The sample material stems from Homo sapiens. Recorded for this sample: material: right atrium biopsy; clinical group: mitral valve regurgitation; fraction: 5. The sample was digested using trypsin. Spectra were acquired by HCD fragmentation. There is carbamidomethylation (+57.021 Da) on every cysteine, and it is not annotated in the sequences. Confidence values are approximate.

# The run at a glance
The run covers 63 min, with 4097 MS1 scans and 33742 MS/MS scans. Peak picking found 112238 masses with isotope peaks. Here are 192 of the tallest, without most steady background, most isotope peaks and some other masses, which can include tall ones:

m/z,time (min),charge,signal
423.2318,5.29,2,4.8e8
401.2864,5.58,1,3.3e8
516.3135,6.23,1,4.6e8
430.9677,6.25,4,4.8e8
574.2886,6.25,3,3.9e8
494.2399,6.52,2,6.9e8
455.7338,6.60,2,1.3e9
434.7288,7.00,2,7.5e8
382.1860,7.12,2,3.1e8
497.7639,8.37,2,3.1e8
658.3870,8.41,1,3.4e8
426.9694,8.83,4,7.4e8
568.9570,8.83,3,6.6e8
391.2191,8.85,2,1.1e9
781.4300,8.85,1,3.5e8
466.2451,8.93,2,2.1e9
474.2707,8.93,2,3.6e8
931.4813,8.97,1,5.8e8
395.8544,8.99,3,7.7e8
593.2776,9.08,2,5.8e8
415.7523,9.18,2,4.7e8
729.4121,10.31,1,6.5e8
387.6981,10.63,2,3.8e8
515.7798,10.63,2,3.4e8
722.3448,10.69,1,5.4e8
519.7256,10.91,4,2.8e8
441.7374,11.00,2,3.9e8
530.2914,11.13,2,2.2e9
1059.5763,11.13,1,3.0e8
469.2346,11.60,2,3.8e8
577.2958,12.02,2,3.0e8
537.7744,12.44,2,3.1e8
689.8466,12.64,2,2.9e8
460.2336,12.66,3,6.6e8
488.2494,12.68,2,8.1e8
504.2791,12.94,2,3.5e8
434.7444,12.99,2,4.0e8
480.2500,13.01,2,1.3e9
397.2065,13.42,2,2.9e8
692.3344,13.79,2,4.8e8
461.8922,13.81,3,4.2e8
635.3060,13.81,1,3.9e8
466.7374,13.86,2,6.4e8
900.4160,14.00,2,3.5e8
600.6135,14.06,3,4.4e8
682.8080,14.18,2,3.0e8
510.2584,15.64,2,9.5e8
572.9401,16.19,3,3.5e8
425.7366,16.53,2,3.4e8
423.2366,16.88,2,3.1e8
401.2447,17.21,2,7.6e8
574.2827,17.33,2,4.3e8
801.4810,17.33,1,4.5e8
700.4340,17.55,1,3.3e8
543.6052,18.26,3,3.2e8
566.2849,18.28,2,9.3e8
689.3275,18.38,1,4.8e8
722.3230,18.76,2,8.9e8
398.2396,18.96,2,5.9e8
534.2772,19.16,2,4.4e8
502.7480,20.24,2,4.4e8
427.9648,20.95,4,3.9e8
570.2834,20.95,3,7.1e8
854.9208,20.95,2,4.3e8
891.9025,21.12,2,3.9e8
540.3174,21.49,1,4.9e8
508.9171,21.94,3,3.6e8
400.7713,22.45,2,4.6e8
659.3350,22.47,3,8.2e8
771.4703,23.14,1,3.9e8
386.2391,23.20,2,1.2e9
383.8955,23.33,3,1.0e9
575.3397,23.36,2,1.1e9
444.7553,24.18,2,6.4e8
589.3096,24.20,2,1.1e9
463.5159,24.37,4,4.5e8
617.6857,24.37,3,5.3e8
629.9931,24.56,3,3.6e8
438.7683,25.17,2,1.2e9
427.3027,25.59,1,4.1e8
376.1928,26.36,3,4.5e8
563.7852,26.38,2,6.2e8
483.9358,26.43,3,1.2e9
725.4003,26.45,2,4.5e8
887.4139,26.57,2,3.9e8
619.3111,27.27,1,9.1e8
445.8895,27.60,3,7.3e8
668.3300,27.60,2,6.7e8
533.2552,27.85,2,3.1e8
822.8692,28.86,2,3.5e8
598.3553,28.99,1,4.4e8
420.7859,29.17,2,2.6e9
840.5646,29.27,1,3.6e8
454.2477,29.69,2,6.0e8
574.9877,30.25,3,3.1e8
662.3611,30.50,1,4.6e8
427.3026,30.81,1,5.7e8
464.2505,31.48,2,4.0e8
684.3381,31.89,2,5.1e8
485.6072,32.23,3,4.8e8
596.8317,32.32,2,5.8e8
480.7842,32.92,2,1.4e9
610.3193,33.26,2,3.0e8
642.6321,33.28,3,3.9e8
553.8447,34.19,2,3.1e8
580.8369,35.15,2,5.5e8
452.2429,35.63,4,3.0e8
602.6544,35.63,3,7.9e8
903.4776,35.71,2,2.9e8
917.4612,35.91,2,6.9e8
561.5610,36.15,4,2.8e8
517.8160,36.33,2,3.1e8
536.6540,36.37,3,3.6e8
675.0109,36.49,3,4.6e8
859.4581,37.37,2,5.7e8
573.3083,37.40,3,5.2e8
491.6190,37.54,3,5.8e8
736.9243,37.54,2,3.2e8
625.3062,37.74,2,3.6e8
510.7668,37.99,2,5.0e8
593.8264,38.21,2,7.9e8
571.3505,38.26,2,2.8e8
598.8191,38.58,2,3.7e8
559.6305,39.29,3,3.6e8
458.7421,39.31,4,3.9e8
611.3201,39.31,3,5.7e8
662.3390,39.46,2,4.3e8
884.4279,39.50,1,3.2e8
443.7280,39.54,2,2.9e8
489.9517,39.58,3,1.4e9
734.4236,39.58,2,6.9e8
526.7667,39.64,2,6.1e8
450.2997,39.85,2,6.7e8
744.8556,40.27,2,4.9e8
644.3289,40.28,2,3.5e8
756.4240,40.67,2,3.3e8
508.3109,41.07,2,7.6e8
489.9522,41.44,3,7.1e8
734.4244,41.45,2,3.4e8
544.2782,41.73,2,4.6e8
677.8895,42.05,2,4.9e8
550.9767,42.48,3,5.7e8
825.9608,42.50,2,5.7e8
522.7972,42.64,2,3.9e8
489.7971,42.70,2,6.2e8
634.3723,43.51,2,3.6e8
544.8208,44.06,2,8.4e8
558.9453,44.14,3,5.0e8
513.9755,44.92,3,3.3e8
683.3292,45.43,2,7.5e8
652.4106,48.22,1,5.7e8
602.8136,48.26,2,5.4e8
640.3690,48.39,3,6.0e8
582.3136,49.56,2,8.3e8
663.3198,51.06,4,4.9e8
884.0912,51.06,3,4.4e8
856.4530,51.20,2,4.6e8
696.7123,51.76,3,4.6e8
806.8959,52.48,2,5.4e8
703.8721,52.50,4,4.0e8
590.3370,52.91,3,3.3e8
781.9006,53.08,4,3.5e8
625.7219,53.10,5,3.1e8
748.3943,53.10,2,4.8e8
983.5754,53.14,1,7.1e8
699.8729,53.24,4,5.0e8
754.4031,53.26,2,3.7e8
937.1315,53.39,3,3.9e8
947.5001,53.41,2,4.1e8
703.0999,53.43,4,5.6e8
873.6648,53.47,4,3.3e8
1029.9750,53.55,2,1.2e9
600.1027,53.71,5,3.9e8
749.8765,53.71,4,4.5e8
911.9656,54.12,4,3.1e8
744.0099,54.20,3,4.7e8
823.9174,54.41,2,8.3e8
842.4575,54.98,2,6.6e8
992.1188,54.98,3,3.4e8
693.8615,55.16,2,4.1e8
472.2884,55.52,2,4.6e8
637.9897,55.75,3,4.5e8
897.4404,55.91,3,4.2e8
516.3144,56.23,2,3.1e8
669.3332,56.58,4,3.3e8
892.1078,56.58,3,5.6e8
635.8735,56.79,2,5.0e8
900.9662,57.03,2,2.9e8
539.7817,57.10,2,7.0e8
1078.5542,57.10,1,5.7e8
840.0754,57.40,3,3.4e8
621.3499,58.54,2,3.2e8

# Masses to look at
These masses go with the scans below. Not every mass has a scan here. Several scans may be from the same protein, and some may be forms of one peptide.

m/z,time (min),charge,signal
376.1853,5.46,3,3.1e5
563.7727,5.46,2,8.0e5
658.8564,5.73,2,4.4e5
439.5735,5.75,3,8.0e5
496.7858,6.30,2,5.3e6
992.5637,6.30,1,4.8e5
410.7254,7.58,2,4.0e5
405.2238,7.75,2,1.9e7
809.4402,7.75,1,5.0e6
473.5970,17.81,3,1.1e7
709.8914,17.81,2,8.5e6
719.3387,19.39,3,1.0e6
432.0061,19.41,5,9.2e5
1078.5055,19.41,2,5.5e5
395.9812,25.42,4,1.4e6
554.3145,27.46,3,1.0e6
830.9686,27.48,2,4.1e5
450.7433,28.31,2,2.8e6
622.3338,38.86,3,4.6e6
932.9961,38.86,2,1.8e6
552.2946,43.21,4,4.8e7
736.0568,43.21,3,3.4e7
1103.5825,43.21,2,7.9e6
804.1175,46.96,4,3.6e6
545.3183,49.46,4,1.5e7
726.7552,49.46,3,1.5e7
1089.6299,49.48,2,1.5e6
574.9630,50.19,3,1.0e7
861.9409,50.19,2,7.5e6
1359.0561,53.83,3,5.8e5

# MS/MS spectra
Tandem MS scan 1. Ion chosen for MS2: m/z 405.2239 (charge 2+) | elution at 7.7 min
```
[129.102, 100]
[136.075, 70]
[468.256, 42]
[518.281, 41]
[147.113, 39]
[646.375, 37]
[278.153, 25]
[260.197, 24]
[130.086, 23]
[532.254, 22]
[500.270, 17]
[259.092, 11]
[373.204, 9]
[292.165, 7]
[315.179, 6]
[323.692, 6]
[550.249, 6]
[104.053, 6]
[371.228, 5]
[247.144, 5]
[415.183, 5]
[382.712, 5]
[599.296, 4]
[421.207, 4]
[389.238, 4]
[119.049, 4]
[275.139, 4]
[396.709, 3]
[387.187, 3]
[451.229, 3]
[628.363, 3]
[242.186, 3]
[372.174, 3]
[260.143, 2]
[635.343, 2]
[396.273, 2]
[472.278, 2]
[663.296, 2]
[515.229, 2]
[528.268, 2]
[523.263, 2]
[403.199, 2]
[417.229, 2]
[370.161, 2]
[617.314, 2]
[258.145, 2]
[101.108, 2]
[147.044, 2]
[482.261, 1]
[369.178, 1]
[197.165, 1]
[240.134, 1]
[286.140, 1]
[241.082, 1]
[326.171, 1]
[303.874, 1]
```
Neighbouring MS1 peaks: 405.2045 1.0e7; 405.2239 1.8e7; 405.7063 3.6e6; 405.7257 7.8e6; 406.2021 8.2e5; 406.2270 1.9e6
Marked peaks:
  101.108 K immonium
  129.102 a2
  130.086 y1-17
  136.075 Y immonium
  147.113 y1
  240.134 b3-18
  242.186 y2-18
  258.145 b3
  260.197 y2
  371.228 y3-18
  389.238 y3
  396.709 p-17^2+
  403.199 b4-18
  421.207 b4
  550.249 b5
  635.343 y5-18
What it could be: {"GVTYEIK": 0.90}
Protein: Roundabout homolog 2 (ROBO2, Q9HCK4)

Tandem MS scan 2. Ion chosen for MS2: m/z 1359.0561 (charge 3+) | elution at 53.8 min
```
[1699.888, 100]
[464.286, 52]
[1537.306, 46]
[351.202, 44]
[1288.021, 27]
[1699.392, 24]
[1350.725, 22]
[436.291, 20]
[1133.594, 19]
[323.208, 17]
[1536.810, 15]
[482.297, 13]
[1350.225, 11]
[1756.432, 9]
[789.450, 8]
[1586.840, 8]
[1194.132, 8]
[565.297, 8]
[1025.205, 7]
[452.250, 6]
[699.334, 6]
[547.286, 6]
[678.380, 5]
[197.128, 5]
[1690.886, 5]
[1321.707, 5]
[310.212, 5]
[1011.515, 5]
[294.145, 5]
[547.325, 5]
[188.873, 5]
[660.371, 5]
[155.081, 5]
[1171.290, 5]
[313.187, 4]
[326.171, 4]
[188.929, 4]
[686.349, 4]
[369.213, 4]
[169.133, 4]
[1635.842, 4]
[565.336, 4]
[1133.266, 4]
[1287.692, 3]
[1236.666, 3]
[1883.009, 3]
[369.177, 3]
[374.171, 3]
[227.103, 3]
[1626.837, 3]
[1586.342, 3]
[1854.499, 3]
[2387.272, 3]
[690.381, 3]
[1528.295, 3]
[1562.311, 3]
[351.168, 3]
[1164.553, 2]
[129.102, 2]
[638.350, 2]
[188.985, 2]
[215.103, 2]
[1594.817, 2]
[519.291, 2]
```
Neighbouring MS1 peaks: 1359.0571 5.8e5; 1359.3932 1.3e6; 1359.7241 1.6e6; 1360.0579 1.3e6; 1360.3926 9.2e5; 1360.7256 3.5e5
Marked peaks:
  129.102 y1-18
  215.103 b2
  294.145 b3-18
  351.168 b4-18
  369.177 b4
  547.286 b6-18
  565.297 b6
  638.350 y5
  660.371 b7-18
  678.380 b7
  1194.132 y21^2+
  1287.692 y35^3+
  1350.225 y24^2+
  1350.725 y24^2+ isotope
  1528.295 y27-17^2+
  1536.810 y27^2+
  1537.306 y27^2+ isotope
  1586.342 y28^2+
  1586.840 y28^2+ isotope
  1594.817 y13
  1690.886 y30-17^2+
  1699.392 y30^2+
  1883.009 b18
  2387.272 y21
What it could be: {"(ac)-ATPGPVIPEVPFEPSKPPVIEGLSPTVYRNPESFKEK": 0.90}
Protein: HIG1 domain family member 2A, mitochondrial (HIGD2A, Q9BW72)

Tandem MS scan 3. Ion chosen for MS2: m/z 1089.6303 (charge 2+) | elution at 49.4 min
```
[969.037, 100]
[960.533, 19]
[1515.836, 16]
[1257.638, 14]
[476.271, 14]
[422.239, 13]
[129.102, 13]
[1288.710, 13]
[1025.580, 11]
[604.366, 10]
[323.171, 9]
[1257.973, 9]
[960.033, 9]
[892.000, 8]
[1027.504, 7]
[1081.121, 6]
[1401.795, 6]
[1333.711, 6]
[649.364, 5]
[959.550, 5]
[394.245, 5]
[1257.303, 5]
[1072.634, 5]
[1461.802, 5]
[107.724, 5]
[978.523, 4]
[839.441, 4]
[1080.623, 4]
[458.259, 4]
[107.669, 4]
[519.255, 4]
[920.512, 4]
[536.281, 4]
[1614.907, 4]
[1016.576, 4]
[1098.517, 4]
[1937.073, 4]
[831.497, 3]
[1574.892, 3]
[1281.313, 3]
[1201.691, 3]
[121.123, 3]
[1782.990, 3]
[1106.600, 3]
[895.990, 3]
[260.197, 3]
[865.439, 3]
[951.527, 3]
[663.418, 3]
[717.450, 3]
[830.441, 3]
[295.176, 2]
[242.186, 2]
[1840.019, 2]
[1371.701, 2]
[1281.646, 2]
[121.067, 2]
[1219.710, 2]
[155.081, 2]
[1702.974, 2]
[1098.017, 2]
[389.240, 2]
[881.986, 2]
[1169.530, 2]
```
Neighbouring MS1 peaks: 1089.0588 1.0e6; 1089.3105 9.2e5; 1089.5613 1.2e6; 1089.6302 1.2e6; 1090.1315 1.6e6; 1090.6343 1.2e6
Marked peaks:
  129.102 y1-18
  155.081 int PG
  242.186 b2
  260.197 y2
  323.171 int PGPA
  389.240 y3
  422.239 int PGPAV
  458.259 y4-18
  476.271 y4
  536.281 int PGPAVN
  604.366 y5
  663.418 b7
  717.450 y6
  831.497 y7
  892.000 y16^2+
  920.512 y17^2+
  951.527 b18-17^2+
  959.550 y8
  960.033 b18^2+
  960.533 b18^2+ isotope
  969.037 y18^2+
  1016.576 b19^2+
  1025.580 y19^2+
  1072.634 y9
  1080.623 p-18^2+
  1081.121 p-17^2+
  1219.710 b12
  1288.710 y11
  1401.795 y12
  1461.802 b14
  1515.836 y13
  1574.892 b15
  1614.907 y14
  1702.974 b16
  1782.990 y16
  1840.019 y17
  1937.073 y18
What it could be: {"KLPGPAVNLSEIQNIKSELK": 0.99}
Protein: Small muscular protein (SMPX, Q9UHP9)

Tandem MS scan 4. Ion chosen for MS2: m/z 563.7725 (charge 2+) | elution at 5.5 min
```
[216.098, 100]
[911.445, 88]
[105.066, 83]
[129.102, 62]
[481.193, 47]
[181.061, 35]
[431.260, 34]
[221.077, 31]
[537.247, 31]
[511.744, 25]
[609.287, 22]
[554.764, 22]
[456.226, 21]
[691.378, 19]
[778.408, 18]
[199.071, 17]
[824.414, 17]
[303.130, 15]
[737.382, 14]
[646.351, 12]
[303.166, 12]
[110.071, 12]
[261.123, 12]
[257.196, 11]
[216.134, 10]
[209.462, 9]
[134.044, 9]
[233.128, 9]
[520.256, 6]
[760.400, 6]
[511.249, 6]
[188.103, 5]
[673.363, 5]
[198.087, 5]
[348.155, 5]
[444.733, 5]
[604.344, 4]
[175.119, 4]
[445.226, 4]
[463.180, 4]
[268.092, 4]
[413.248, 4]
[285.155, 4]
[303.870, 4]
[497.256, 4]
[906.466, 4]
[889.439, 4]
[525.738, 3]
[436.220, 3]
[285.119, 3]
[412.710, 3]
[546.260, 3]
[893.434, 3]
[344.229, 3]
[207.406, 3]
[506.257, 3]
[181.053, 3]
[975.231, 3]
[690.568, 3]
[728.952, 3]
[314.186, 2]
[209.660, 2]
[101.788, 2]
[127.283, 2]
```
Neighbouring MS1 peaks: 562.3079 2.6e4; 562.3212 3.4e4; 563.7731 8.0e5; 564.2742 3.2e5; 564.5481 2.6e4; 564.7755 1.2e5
Marked peaks:
  134.044 y1
  188.103 a2
  198.087 b2-18
  199.071 b2-17
  216.098 b2
  216.134 int SK
  221.077 y2
  233.128 int PY-28
  257.196 int KK
  261.123 int PY
  285.119 b3-18
  285.155 int SSK-18
  303.130 b3
  303.166 int SSK
  344.229 int SKK
  348.155 int PYS
  412.710 y7^2+
  431.260 int SSKK
  444.733 b8-18^2+
  445.226 b8-17^2+
  456.226 y8^2+
  463.180 y4-18
  481.193 y4
  497.256 b9^2+
  511.249 y9-18^2+
  511.744 y9-17^2+
  520.256 y9^2+
  554.764 p-18^2+
  609.287 y5
  646.351 b6
  737.382 y6
  824.414 y7
  889.439 b8-17
  893.434 y8-18
  906.466 b8
  911.445 y8
What it could be: {"SQSSKKPYSD": 0.99}
Protein: Glucosamine-6-phosphate deaminase 1 (GNPDA1, P46926)

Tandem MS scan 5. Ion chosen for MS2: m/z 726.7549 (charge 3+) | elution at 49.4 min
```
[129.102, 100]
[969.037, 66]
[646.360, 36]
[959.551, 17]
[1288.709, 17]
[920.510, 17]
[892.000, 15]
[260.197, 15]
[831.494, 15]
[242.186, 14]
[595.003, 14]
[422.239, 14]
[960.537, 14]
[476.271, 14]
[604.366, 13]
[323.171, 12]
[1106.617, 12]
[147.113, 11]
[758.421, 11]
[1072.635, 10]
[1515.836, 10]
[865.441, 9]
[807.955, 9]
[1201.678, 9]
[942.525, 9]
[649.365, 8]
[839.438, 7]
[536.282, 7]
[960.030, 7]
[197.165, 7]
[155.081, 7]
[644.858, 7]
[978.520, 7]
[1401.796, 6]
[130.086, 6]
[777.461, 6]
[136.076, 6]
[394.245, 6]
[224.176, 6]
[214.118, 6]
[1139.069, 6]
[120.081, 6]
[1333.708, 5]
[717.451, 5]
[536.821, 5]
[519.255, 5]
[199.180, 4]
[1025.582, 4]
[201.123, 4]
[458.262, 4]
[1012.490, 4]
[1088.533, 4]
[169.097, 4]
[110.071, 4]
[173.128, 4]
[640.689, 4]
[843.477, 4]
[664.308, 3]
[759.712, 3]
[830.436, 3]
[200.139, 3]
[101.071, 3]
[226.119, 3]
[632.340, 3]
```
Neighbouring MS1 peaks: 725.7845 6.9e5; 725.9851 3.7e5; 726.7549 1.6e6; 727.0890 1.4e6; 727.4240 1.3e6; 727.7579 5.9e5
The same neutral mass as scan 3, at another charge and at about the same time. Shared peaks include scan 3's y9, y11, y12, y13, y16^2+, y17^2+, y18^2+ and y19^2+.
Marked peaks:
  101.071 Q immonium
  129.102 y1-18
  130.086 y1-17
  147.113 y1
  155.081 int PG
  169.097 int PA
  173.128 int LS-28
  201.123 int LS
  214.118 int VN
  224.176 b2-18
  226.119 int GPA
  242.186 b2
  260.197 y2
  323.171 int PGPA
  422.239 int PGPAV
  458.262 y4-18
  476.271 y4
  536.282 int PGPAVN
  536.821 y9^2+
  604.366 y5
  644.858 y11^2+
  646.360 y18^3+
  717.451 y6
  758.421 y13^2+
  777.461 b8
  807.955 y14^2+
  831.494 y7
  843.477 y15^2+
  892.000 y16^2+
  920.510 y17^2+
  942.525 y8-17
  959.551 y8
  960.030 b18^2+
  960.537 b18^2+ isotope
  969.037 y18^2+
  1025.582 y19^2+
  1072.635 y9
  1106.617 b11
  1201.678 y10
  1288.709 y11
  1401.796 y12
  1515.836 y13
What it could be: {"KLPGPAVNLSEIQNIKSELK": 0.99}
Protein: Small muscular protein (SMPX, Q9UHP9)

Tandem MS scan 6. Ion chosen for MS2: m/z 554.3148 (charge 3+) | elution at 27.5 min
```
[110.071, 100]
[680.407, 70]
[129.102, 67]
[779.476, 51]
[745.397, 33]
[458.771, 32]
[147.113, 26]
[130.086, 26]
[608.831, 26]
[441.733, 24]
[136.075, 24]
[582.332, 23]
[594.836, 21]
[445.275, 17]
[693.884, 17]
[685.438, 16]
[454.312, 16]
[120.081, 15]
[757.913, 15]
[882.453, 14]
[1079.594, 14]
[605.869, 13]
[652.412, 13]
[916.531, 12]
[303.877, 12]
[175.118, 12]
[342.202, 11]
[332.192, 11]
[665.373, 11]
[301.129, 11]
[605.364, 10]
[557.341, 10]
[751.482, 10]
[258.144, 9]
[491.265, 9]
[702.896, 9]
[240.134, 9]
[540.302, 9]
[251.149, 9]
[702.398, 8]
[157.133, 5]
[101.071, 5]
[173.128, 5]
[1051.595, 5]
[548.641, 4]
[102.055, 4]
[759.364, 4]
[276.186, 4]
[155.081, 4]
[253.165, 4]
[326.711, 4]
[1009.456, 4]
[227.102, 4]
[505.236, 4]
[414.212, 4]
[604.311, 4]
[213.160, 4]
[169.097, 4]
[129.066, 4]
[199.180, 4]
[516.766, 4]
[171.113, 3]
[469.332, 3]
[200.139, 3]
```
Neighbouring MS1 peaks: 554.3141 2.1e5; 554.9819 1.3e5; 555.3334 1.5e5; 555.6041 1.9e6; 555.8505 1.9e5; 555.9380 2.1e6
Marked peaks:
  101.071 Q immonium
  102.055 E immonium
  110.071 H immonium
  129.102 y1-18
  130.086 y1-17
  136.075 Y immonium
  147.113 y1
  171.113 int LG
  227.102 int PE
  251.149 int HL
  253.165 b2-17
  258.144 y2-17
  276.186 b5^2+
  301.129 int HY
  332.192 y3
  414.212 int YHL
  441.733 y7^2+
  445.275 y4
  454.312 b4
  458.771 b8^2+
  491.265 y8^2+
  540.302 b9^2+
  548.641 p-17^3+
  582.332 y5
  604.311 y10^2+
  608.831 b10^2+
  652.412 a6
  665.373 b11^2+
  680.407 b6
  693.884 b12^2+
  745.397 y6
  751.482 a7
  757.913 b13^2+
  779.476 b7
  882.453 y7
  916.531 b8
  1051.595 a9
  1079.594 b9
What it could be: {"LRALPEVHYHLGQK": 0.99}
Protein: Galactose-1-phosphate uridylyltransferase (GALT, P07902)

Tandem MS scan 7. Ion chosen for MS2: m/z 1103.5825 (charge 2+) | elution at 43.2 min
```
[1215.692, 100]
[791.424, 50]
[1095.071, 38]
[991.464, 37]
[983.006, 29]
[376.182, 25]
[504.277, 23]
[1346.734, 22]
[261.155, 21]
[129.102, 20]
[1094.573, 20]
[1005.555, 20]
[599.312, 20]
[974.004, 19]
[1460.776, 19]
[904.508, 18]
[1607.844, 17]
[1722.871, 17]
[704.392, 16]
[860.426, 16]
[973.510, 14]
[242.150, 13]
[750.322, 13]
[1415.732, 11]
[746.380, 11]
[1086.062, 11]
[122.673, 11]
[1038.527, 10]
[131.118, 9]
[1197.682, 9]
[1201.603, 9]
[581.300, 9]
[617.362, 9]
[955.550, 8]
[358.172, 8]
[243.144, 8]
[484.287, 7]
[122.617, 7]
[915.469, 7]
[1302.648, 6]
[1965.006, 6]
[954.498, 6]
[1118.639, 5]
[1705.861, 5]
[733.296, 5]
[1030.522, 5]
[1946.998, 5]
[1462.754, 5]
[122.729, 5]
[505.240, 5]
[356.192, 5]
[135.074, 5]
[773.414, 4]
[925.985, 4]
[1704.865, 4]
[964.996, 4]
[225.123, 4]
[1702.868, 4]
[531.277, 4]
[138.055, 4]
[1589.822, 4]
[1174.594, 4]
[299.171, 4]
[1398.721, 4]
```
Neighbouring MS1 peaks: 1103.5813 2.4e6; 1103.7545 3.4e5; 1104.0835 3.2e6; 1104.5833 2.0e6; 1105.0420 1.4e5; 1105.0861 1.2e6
Marked peaks:
  129.102 y1-18
  225.123 b2-17
  242.150 b2
  243.144 y3-18
  261.155 y3
  299.171 b3
  356.192 b4
  358.172 y4-18
  376.182 y4
  484.287 b5
  504.277 y5
  505.240 int KDFN
  581.300 b6-18
  599.312 b6
  617.362 y6
  704.392 y7
  746.380 b7
  773.414 y8-18
  791.424 y8
  860.426 b8
  904.508 y9
  925.985 y17^2+
  954.498 y18^2+
  964.996 b18-17^2+
  973.510 b18^2+
  974.004 y19-18^2+
  983.006 y19^2+
  991.464 b9
  1005.555 y10
  1030.522 b20^2+
  1038.527 y20-17^2+
  1094.573 p-18^2+
  1095.071 p-17^2+
  1118.639 y11
  1197.682 y12-18
  1201.603 b11
  1215.692 y12
  1302.648 b12
  1346.734 y13
  1415.732 b13
  1460.776 y14
  1607.844 y15
  1702.868 b16
  1704.865 y16-18
  1705.861 y16-18 isotope
  1722.871 y16
  1946.998 y19-18
  1965.006 y19
What it could be: {"LQGGKDFNMPLTISSLKDGGK": 0.99}
Protein: PDZ and LIM domain protein 5 (PDLIM5, Q96HC4)

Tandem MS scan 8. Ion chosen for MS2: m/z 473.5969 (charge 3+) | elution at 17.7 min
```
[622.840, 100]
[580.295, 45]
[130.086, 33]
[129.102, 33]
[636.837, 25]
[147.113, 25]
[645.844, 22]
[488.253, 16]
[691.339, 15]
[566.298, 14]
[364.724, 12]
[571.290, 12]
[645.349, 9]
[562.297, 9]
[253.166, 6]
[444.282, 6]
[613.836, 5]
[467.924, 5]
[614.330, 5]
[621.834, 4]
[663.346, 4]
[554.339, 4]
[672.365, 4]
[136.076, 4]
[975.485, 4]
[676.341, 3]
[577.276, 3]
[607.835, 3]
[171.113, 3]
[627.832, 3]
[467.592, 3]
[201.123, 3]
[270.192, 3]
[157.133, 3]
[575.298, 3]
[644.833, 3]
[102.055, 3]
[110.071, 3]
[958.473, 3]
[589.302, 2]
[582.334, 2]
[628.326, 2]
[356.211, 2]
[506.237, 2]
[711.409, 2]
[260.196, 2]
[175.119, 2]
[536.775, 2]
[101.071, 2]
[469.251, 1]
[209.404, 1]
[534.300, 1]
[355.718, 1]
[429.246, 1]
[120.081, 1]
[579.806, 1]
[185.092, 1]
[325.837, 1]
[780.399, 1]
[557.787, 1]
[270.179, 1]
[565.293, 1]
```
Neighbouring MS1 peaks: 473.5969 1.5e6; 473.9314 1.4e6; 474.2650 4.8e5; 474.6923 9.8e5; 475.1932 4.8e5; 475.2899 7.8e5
Marked peaks:
  101.071 Q immonium
  102.055 E immonium
  129.102 y1-18
  130.086 y1-17
  136.076 Y immonium
  147.113 y1
  185.092 int PS
  201.123 int SL
  253.166 b2-17
  260.196 y2
  270.192 b2
  355.718 y6-18^2+
  356.211 y6-17^2+
  364.724 y6^2+
  429.246 y7^2+
  444.282 y4
  467.592 p-18^3+
  467.924 p-17^3+
  469.251 int QRPS
  488.253 b7^2+
  534.300 a4
  536.775 b8^2+
  562.297 b4
  566.298 y9-18^2+
  571.290 b9-18^2+
  575.298 y9^2+
  580.295 b9^2+
  627.832 b10-18^2+
  628.326 b10-17^2+
  636.837 b10^2+
  644.833 y10-17^2+
  663.346 a5
  691.339 b5
  711.409 y6-17
  958.473 b7-17
What it could be: {"IRYEEQRPSLK": 0.99}
Protein: Nexilin (NEXN, Q0ZGT2)

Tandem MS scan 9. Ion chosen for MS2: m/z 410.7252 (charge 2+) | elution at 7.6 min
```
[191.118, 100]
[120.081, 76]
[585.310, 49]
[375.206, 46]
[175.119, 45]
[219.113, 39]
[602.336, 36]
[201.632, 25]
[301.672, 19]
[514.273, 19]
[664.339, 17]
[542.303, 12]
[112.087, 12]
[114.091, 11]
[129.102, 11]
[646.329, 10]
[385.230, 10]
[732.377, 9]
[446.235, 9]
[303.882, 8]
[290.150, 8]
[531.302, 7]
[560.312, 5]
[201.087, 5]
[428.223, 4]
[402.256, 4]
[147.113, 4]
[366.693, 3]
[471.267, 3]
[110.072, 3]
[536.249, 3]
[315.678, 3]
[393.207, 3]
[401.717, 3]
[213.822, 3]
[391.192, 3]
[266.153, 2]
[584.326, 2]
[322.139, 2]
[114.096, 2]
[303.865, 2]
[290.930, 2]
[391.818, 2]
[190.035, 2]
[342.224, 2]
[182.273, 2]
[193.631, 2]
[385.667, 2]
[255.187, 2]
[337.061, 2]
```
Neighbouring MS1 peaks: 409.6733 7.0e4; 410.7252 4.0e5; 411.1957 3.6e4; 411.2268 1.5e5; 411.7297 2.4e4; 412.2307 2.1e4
Marked peaks:
  112.087 R-17 immonium
  120.081 F immonium
  175.119 y1
  191.118 a2
  201.087 int AE
  219.113 b2
  266.153 y4^2+
  290.150 b3
  301.672 y5^2+
  366.693 y6-17^2+
  375.206 y6^2+
  385.230 y3-17
  401.717 p-18^2+
  402.256 y3
  428.223 int AEAR
  514.273 y4-17
  531.302 y4
  584.326 y5-18
  585.310 y5-17
  602.336 y5
  646.329 b6
  732.377 y6-17
What it could be: {"AFAEARR": 0.95}
Protein: Nexilin (NEXN, Q0ZGT2)

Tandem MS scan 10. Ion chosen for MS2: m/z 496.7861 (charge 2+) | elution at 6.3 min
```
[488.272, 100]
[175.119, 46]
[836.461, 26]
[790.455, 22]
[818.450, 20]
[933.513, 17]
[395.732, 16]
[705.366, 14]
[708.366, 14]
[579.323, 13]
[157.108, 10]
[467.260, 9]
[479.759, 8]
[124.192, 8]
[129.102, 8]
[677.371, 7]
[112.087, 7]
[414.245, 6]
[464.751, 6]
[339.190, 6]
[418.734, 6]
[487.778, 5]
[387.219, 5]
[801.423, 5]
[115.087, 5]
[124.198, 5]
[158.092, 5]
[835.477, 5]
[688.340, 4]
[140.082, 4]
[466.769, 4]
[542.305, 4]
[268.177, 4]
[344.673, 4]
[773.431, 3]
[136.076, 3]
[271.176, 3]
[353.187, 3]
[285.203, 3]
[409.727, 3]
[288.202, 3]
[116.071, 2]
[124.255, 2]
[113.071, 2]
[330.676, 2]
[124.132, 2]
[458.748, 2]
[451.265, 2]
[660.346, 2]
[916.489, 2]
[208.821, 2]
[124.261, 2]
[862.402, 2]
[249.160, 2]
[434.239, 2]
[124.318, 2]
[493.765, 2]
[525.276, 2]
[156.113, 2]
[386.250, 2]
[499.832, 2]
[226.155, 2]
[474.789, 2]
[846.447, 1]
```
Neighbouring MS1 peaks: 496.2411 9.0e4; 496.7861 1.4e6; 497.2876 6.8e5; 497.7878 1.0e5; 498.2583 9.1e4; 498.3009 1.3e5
Marked peaks:
  112.087 R-17 immonium
  136.076 Y immonium
  157.108 y1-18
  158.092 y1-17
  175.119 y1
  268.177 b2-17
  271.176 y2-17
  285.203 b2
  288.202 y2
  344.673 b5-17^2+
  353.187 b5^2+
  386.250 a3
  409.727 b6^2+
  414.245 b3
  418.734 y6^2+
  434.239 y3-17
  451.265 y3
  487.778 p-18^2+
  488.272 p-17^2+
  525.276 b4-17
  542.305 b4
  579.323 y4
  677.371 a5
  688.340 b5-17
  705.366 b5
  708.366 y5
  790.455 a6
  801.423 b6-17
  818.450 b6
  836.461 y6
What it could be: {"RKEQYIR": 0.99}
Protein: Nexilin (NEXN, Q0ZGT2)

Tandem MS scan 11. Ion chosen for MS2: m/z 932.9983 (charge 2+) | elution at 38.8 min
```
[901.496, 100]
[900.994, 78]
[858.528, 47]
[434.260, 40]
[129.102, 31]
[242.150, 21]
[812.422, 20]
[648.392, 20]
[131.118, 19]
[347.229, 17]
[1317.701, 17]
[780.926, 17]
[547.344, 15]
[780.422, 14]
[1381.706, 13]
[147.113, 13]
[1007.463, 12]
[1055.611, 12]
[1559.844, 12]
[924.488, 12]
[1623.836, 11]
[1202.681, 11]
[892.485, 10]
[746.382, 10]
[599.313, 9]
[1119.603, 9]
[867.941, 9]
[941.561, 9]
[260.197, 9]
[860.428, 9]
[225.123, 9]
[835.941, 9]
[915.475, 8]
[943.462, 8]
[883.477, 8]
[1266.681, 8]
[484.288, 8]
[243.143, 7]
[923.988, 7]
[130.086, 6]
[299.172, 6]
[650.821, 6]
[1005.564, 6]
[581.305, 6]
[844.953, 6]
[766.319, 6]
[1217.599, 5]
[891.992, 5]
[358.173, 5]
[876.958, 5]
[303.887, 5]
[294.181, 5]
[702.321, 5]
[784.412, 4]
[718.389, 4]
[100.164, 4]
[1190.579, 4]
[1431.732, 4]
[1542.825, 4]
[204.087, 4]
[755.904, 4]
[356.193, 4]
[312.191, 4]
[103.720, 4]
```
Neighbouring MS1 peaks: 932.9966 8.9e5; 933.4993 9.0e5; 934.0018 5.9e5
Compared with scan 7, this peptide measures about 341.17 Da lighter. Shared peaks include that scan's b2, b3, b4, b5, b6, b7 and b8. Moved by the same mass: that scan's y13 to 1005.564 (y9 here), y14 to 1119.603 (y10 here), y15 to 1266.681 (y11 here), y16 to 1381.706 (y12 here), y19 to 1623.836 (y15 here).
Marked peaks:
  129.102 y1-18
  130.086 y1-17
  147.113 y1
  225.123 b2-17
  242.150 b2
  243.143 int GGK
  260.197 y2
  294.181 int PLT-18
  299.172 b3
  312.191 int PLT
  347.229 y3
  356.193 b4
  358.173 int GGKD
  434.260 y4
  484.288 b5
  547.344 y5
  581.305 b6-18
  599.313 b6
  648.392 y6
  650.821 b12-18^2+
  718.389 a7
  746.382 b7
  780.422 y15-64^2+
  780.926 y15-64^2+ isotope
  812.422 y15^2+
  858.528 y8
  860.428 b8
  867.941 y16-17^2+
  900.994 p-64^2+
  901.496 p-64^2+ isotope
  923.988 p-18^2+
  924.488 p-17^2+
  941.561 y9-64
  943.462 b9-64
  1005.564 y9
  1007.463 b9
  1055.611 y10-64
  1119.603 y10
  1202.681 y11-64
  1217.599 b11
  1266.681 y11
  1317.701 y12-64
  1381.706 y12
  1431.732 b13
  1559.844 y15-64
  1623.836 y15
What it could be: {"LQGGKDFNM(ox)PLTISSLK": 0.99}
Protein: PDZ and LIM domain protein 5 (PDLIM5, Q96HC4)

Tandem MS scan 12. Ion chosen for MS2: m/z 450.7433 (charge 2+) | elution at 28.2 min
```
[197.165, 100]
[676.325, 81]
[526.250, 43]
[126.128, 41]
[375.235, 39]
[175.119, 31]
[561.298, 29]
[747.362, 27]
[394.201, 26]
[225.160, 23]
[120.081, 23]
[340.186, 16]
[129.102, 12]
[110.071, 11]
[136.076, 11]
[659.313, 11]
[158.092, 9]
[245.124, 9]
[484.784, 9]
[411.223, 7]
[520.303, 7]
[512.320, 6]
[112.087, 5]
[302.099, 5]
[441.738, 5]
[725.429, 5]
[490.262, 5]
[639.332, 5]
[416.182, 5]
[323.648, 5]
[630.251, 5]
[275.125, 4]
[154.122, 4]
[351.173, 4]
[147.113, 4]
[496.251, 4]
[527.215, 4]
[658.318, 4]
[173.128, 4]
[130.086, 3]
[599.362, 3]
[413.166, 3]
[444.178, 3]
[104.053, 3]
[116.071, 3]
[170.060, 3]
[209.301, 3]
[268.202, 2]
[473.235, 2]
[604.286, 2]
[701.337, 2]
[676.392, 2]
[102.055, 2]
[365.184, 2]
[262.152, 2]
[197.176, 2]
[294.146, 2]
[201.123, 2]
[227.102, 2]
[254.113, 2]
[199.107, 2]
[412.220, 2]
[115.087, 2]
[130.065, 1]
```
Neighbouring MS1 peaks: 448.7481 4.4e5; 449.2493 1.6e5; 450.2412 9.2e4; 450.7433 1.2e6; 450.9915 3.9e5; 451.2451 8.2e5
Marked peaks: -
What it could be: none found

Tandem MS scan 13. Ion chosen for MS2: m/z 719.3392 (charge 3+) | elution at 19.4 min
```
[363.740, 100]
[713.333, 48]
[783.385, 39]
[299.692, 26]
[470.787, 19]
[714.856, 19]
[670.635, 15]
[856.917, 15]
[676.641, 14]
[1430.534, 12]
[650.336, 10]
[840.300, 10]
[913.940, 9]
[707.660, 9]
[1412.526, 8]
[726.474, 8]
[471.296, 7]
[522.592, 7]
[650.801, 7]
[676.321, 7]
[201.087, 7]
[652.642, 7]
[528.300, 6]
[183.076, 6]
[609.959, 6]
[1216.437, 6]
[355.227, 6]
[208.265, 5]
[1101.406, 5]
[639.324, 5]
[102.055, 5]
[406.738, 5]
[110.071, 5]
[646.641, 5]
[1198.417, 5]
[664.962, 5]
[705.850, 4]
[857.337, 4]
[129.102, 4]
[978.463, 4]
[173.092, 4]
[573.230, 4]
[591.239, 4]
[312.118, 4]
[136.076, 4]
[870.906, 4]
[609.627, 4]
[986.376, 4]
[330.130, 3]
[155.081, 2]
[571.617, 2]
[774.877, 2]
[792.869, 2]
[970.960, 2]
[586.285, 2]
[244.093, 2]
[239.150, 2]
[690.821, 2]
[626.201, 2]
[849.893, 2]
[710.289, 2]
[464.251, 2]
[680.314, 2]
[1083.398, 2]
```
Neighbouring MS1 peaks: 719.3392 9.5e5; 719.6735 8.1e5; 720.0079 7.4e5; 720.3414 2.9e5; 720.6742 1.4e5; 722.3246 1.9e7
Marked peaks:
  102.055 a1
  110.071 H immonium
  129.102 y1-18
  173.092 a2
  183.076 b2-18
  201.087 b2
  244.093 int EN
  312.118 b3-18
  330.130 b3
  355.227 y6-17^2+
  363.740 y6^2+
  470.787 y8^2+
  471.296 y4
  528.300 y9^2+
  573.230 b5-18
  591.239 b5
  609.627 y15^3+
  609.959 y15^3+ isotope
  650.336 y11^2+
  652.642 y16^3+
  676.321 y17^3+
  705.850 y12-18^2+
  710.289 b6-18
  713.333 p-18^3+
  714.856 y12^2+
  726.474 y6
  774.877 y13-17^2+
  783.385 y13^2+
  856.917 y14^2+
  857.337 b7
  913.940 y15^2+
  978.463 y16^2+
  986.376 b8
  1083.398 b9-18
  1101.406 b9
  1198.417 b10-18
  1216.437 b10
  1412.526 b12-18
  1430.534 b12
What it could be: {"EAENFHEEDDVDVRPARK": 0.99}
Protein: Nexilin (NEXN, Q0ZGT2)

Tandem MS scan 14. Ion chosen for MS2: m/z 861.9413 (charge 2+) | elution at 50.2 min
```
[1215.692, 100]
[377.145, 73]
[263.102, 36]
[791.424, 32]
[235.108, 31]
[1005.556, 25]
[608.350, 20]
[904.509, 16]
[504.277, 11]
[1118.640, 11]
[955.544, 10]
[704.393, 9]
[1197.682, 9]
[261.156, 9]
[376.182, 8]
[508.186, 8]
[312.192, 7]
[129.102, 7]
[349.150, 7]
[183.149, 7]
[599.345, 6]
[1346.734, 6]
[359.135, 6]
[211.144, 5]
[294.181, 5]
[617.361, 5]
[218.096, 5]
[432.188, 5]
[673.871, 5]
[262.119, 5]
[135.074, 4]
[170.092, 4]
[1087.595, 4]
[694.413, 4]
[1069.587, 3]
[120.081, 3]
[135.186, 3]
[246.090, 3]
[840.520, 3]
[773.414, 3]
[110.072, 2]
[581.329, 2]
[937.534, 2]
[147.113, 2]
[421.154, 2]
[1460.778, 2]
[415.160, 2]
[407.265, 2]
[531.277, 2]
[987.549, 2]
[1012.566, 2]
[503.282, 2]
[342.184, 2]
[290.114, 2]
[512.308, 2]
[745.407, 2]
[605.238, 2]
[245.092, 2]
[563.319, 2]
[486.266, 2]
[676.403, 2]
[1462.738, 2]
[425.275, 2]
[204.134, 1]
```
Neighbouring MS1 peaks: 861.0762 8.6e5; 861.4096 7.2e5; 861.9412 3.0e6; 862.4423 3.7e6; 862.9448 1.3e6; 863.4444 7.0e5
Compared with scan 7, the neutral mass is about 483.28 Da lighter. The peaks in common include scan 7's y7, y8, y9, y10, y11, y12, y13 and y14. Shifted by that mass: scan 7's b7 to 263.102 (b2 here), b8 to 377.145 (b3 here), b9 to 508.186 (b4 here).
Marked peaks:
  120.081 F immonium
  129.102 y1-18
  147.113 y1
  183.149 int PL-28
  204.134 y2
  211.144 int PL
  218.096 int NM-28
  235.108 a2
  245.092 b2-18
  246.090 int NM
  261.156 y3
  262.119 int FN
  263.102 b2
  294.181 int PLT-18
  312.192 int PLT
  342.184 int MPL
  349.150 a3
  359.135 b3-18
  376.182 y4
  377.145 b3
  425.275 int PLTI
  486.266 y5-18
  503.282 y10^2+
  504.277 y5
  508.186 b4
  512.308 int PLTIS
  599.345 y6-18
  605.238 b5
  608.350 y12^2+
  617.361 y6
  673.871 y13^2+
  704.393 y7
  773.414 y8-18
  791.424 y8
  904.509 y9
  987.549 y10-18
  1005.556 y10
  1118.640 y11
  1197.682 y12-18
  1215.692 y12
  1346.734 y13
  1460.778 y14
What it could be: {"DFNMPLTISSLKDGGK": 0.99}
Protein: PDZ and LIM domain protein 5 (PDLIM5, Q96HC4)

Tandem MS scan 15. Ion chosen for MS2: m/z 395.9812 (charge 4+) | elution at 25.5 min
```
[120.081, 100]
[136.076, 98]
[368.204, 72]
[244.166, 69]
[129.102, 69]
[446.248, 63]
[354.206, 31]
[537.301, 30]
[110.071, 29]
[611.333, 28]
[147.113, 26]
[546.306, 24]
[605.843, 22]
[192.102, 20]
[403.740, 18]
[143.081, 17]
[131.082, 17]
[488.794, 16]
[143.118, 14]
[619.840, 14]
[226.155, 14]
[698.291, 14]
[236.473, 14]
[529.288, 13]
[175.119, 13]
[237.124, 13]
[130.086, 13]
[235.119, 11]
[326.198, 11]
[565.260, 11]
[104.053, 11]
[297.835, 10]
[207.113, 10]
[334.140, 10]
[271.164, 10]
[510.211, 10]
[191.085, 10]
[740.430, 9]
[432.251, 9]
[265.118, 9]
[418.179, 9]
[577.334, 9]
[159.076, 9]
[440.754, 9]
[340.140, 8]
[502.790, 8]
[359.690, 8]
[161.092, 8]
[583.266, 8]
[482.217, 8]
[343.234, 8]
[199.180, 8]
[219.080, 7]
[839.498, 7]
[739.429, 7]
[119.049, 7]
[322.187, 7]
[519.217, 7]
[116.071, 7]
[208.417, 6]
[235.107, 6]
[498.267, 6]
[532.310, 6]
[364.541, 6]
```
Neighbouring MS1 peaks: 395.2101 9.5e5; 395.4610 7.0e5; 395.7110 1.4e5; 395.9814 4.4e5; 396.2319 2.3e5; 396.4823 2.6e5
Marked peaks: -
What it could be: unknown

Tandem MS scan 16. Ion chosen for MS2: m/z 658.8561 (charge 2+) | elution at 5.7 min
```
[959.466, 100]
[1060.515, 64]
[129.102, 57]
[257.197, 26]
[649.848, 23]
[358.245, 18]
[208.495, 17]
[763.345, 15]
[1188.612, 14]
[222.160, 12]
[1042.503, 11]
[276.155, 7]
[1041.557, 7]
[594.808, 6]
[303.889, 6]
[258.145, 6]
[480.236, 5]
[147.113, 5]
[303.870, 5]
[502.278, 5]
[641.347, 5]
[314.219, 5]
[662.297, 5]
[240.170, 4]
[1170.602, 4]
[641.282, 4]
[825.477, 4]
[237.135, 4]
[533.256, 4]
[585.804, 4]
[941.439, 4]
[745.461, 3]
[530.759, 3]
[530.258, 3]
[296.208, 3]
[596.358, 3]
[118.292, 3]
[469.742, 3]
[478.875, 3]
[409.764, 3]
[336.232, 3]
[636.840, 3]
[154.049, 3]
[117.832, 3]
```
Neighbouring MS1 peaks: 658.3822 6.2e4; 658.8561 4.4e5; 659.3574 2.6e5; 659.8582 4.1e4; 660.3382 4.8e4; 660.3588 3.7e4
Marked peaks:
  129.102 y1-18
  147.113 y1
  240.170 b2-17
  257.197 b2
  258.145 y2-18
  276.155 y2
  358.245 b3
  480.236 y8^2+
  530.759 y9^2+
  533.256 y4
  585.804 b10^2+
  594.808 y10^2+
  649.848 p-18^2+
  662.297 y5
  763.345 y6
  959.466 y8
  1041.557 b9
  1042.503 y9-18
  1060.515 y9
  1170.602 b10
  1188.612 y10
What it could be: {"KKTPVTEQEEK": 0.99}
Protein: Sister chromatid cohesion protein PDS5 homolog B (PDS5B, Q9NTI5)

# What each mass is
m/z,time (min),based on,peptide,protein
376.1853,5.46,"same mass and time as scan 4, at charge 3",SQSSKKPYSD,GNPDA1
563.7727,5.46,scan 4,SQSSKKPYSD,GNPDA1
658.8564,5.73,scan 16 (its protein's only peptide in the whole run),KKTPVTEQEEK,PDS5B (rests on one peptide)
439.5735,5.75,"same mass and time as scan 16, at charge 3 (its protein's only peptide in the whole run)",KKTPVTEQEEK,PDS5B (rests on one peptide)
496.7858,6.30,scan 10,RKEQYIR,NEXN
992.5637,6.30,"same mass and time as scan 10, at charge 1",RKEQYIR,NEXN
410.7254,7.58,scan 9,AFAEARR,NEXN
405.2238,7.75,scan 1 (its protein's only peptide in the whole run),GVTYEIK,ROBO2 (rests on one peptide)
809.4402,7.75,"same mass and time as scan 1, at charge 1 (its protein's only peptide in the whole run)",GVTYEIK,ROBO2 (rests on one peptide)
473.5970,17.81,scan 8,IRYEEQRPSLK,NEXN
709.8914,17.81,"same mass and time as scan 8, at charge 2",IRYEEQRPSLK,NEXN
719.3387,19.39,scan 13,EAENFHEEDDVDVRPARK,NEXN
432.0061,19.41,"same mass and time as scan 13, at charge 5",EAENFHEEDDVDVRPARK,NEXN
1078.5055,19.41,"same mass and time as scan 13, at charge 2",EAENFHEEDDVDVRPARK,NEXN
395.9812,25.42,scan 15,no label,-
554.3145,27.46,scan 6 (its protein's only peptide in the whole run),LRALPEVHYHLGQK,GALT (rests on one peptide)
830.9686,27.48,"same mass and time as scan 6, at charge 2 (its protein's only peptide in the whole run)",LRALPEVHYHLGQK,GALT (rests on one peptide)
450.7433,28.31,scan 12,no label,-
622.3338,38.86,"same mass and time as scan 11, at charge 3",LQGGKDFNM(ox)PLTISSLK,PDLIM5
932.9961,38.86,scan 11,LQGGKDFNM(ox)PLTISSLK,PDLIM5
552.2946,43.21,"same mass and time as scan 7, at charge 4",LQGGKDFNMPLTISSLKDGGK,PDLIM5
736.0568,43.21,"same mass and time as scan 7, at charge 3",LQGGKDFNMPLTISSLKDGGK,PDLIM5
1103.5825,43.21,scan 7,LQGGKDFNMPLTISSLKDGGK,PDLIM5
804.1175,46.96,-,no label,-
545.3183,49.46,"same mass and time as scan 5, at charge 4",KLPGPAVNLSEIQNIKSELK,SMPX
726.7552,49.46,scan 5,KLPGPAVNLSEIQNIKSELK,SMPX
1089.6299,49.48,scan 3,KLPGPAVNLSEIQNIKSELK,SMPX
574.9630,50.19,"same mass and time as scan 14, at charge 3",DFNMPLTISSLKDGGK,PDLIM5
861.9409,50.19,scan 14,DFNMPLTISSLKDGGK,PDLIM5
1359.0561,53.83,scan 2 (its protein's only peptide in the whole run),(ac)-ATPGPVIPEVPFEPSKPPVIEGLSPTVYRNPESFKEK,HIGD2A (rests on one peptide)

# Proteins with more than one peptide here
- Scans 7, 11 and 14: 3 peptides of PDZ and LIM domain protein 5 (PDLIM5, Q96HC4). These scans cover residues 18-38 of its 596 residues.
- Scans 8, 9, 10 and 13: 4 peptides of Nexilin (NEXN, Q0ZGT2). These scans cover residues 57-63, 210-220, 343-349 and 485-502 of its 675 residues.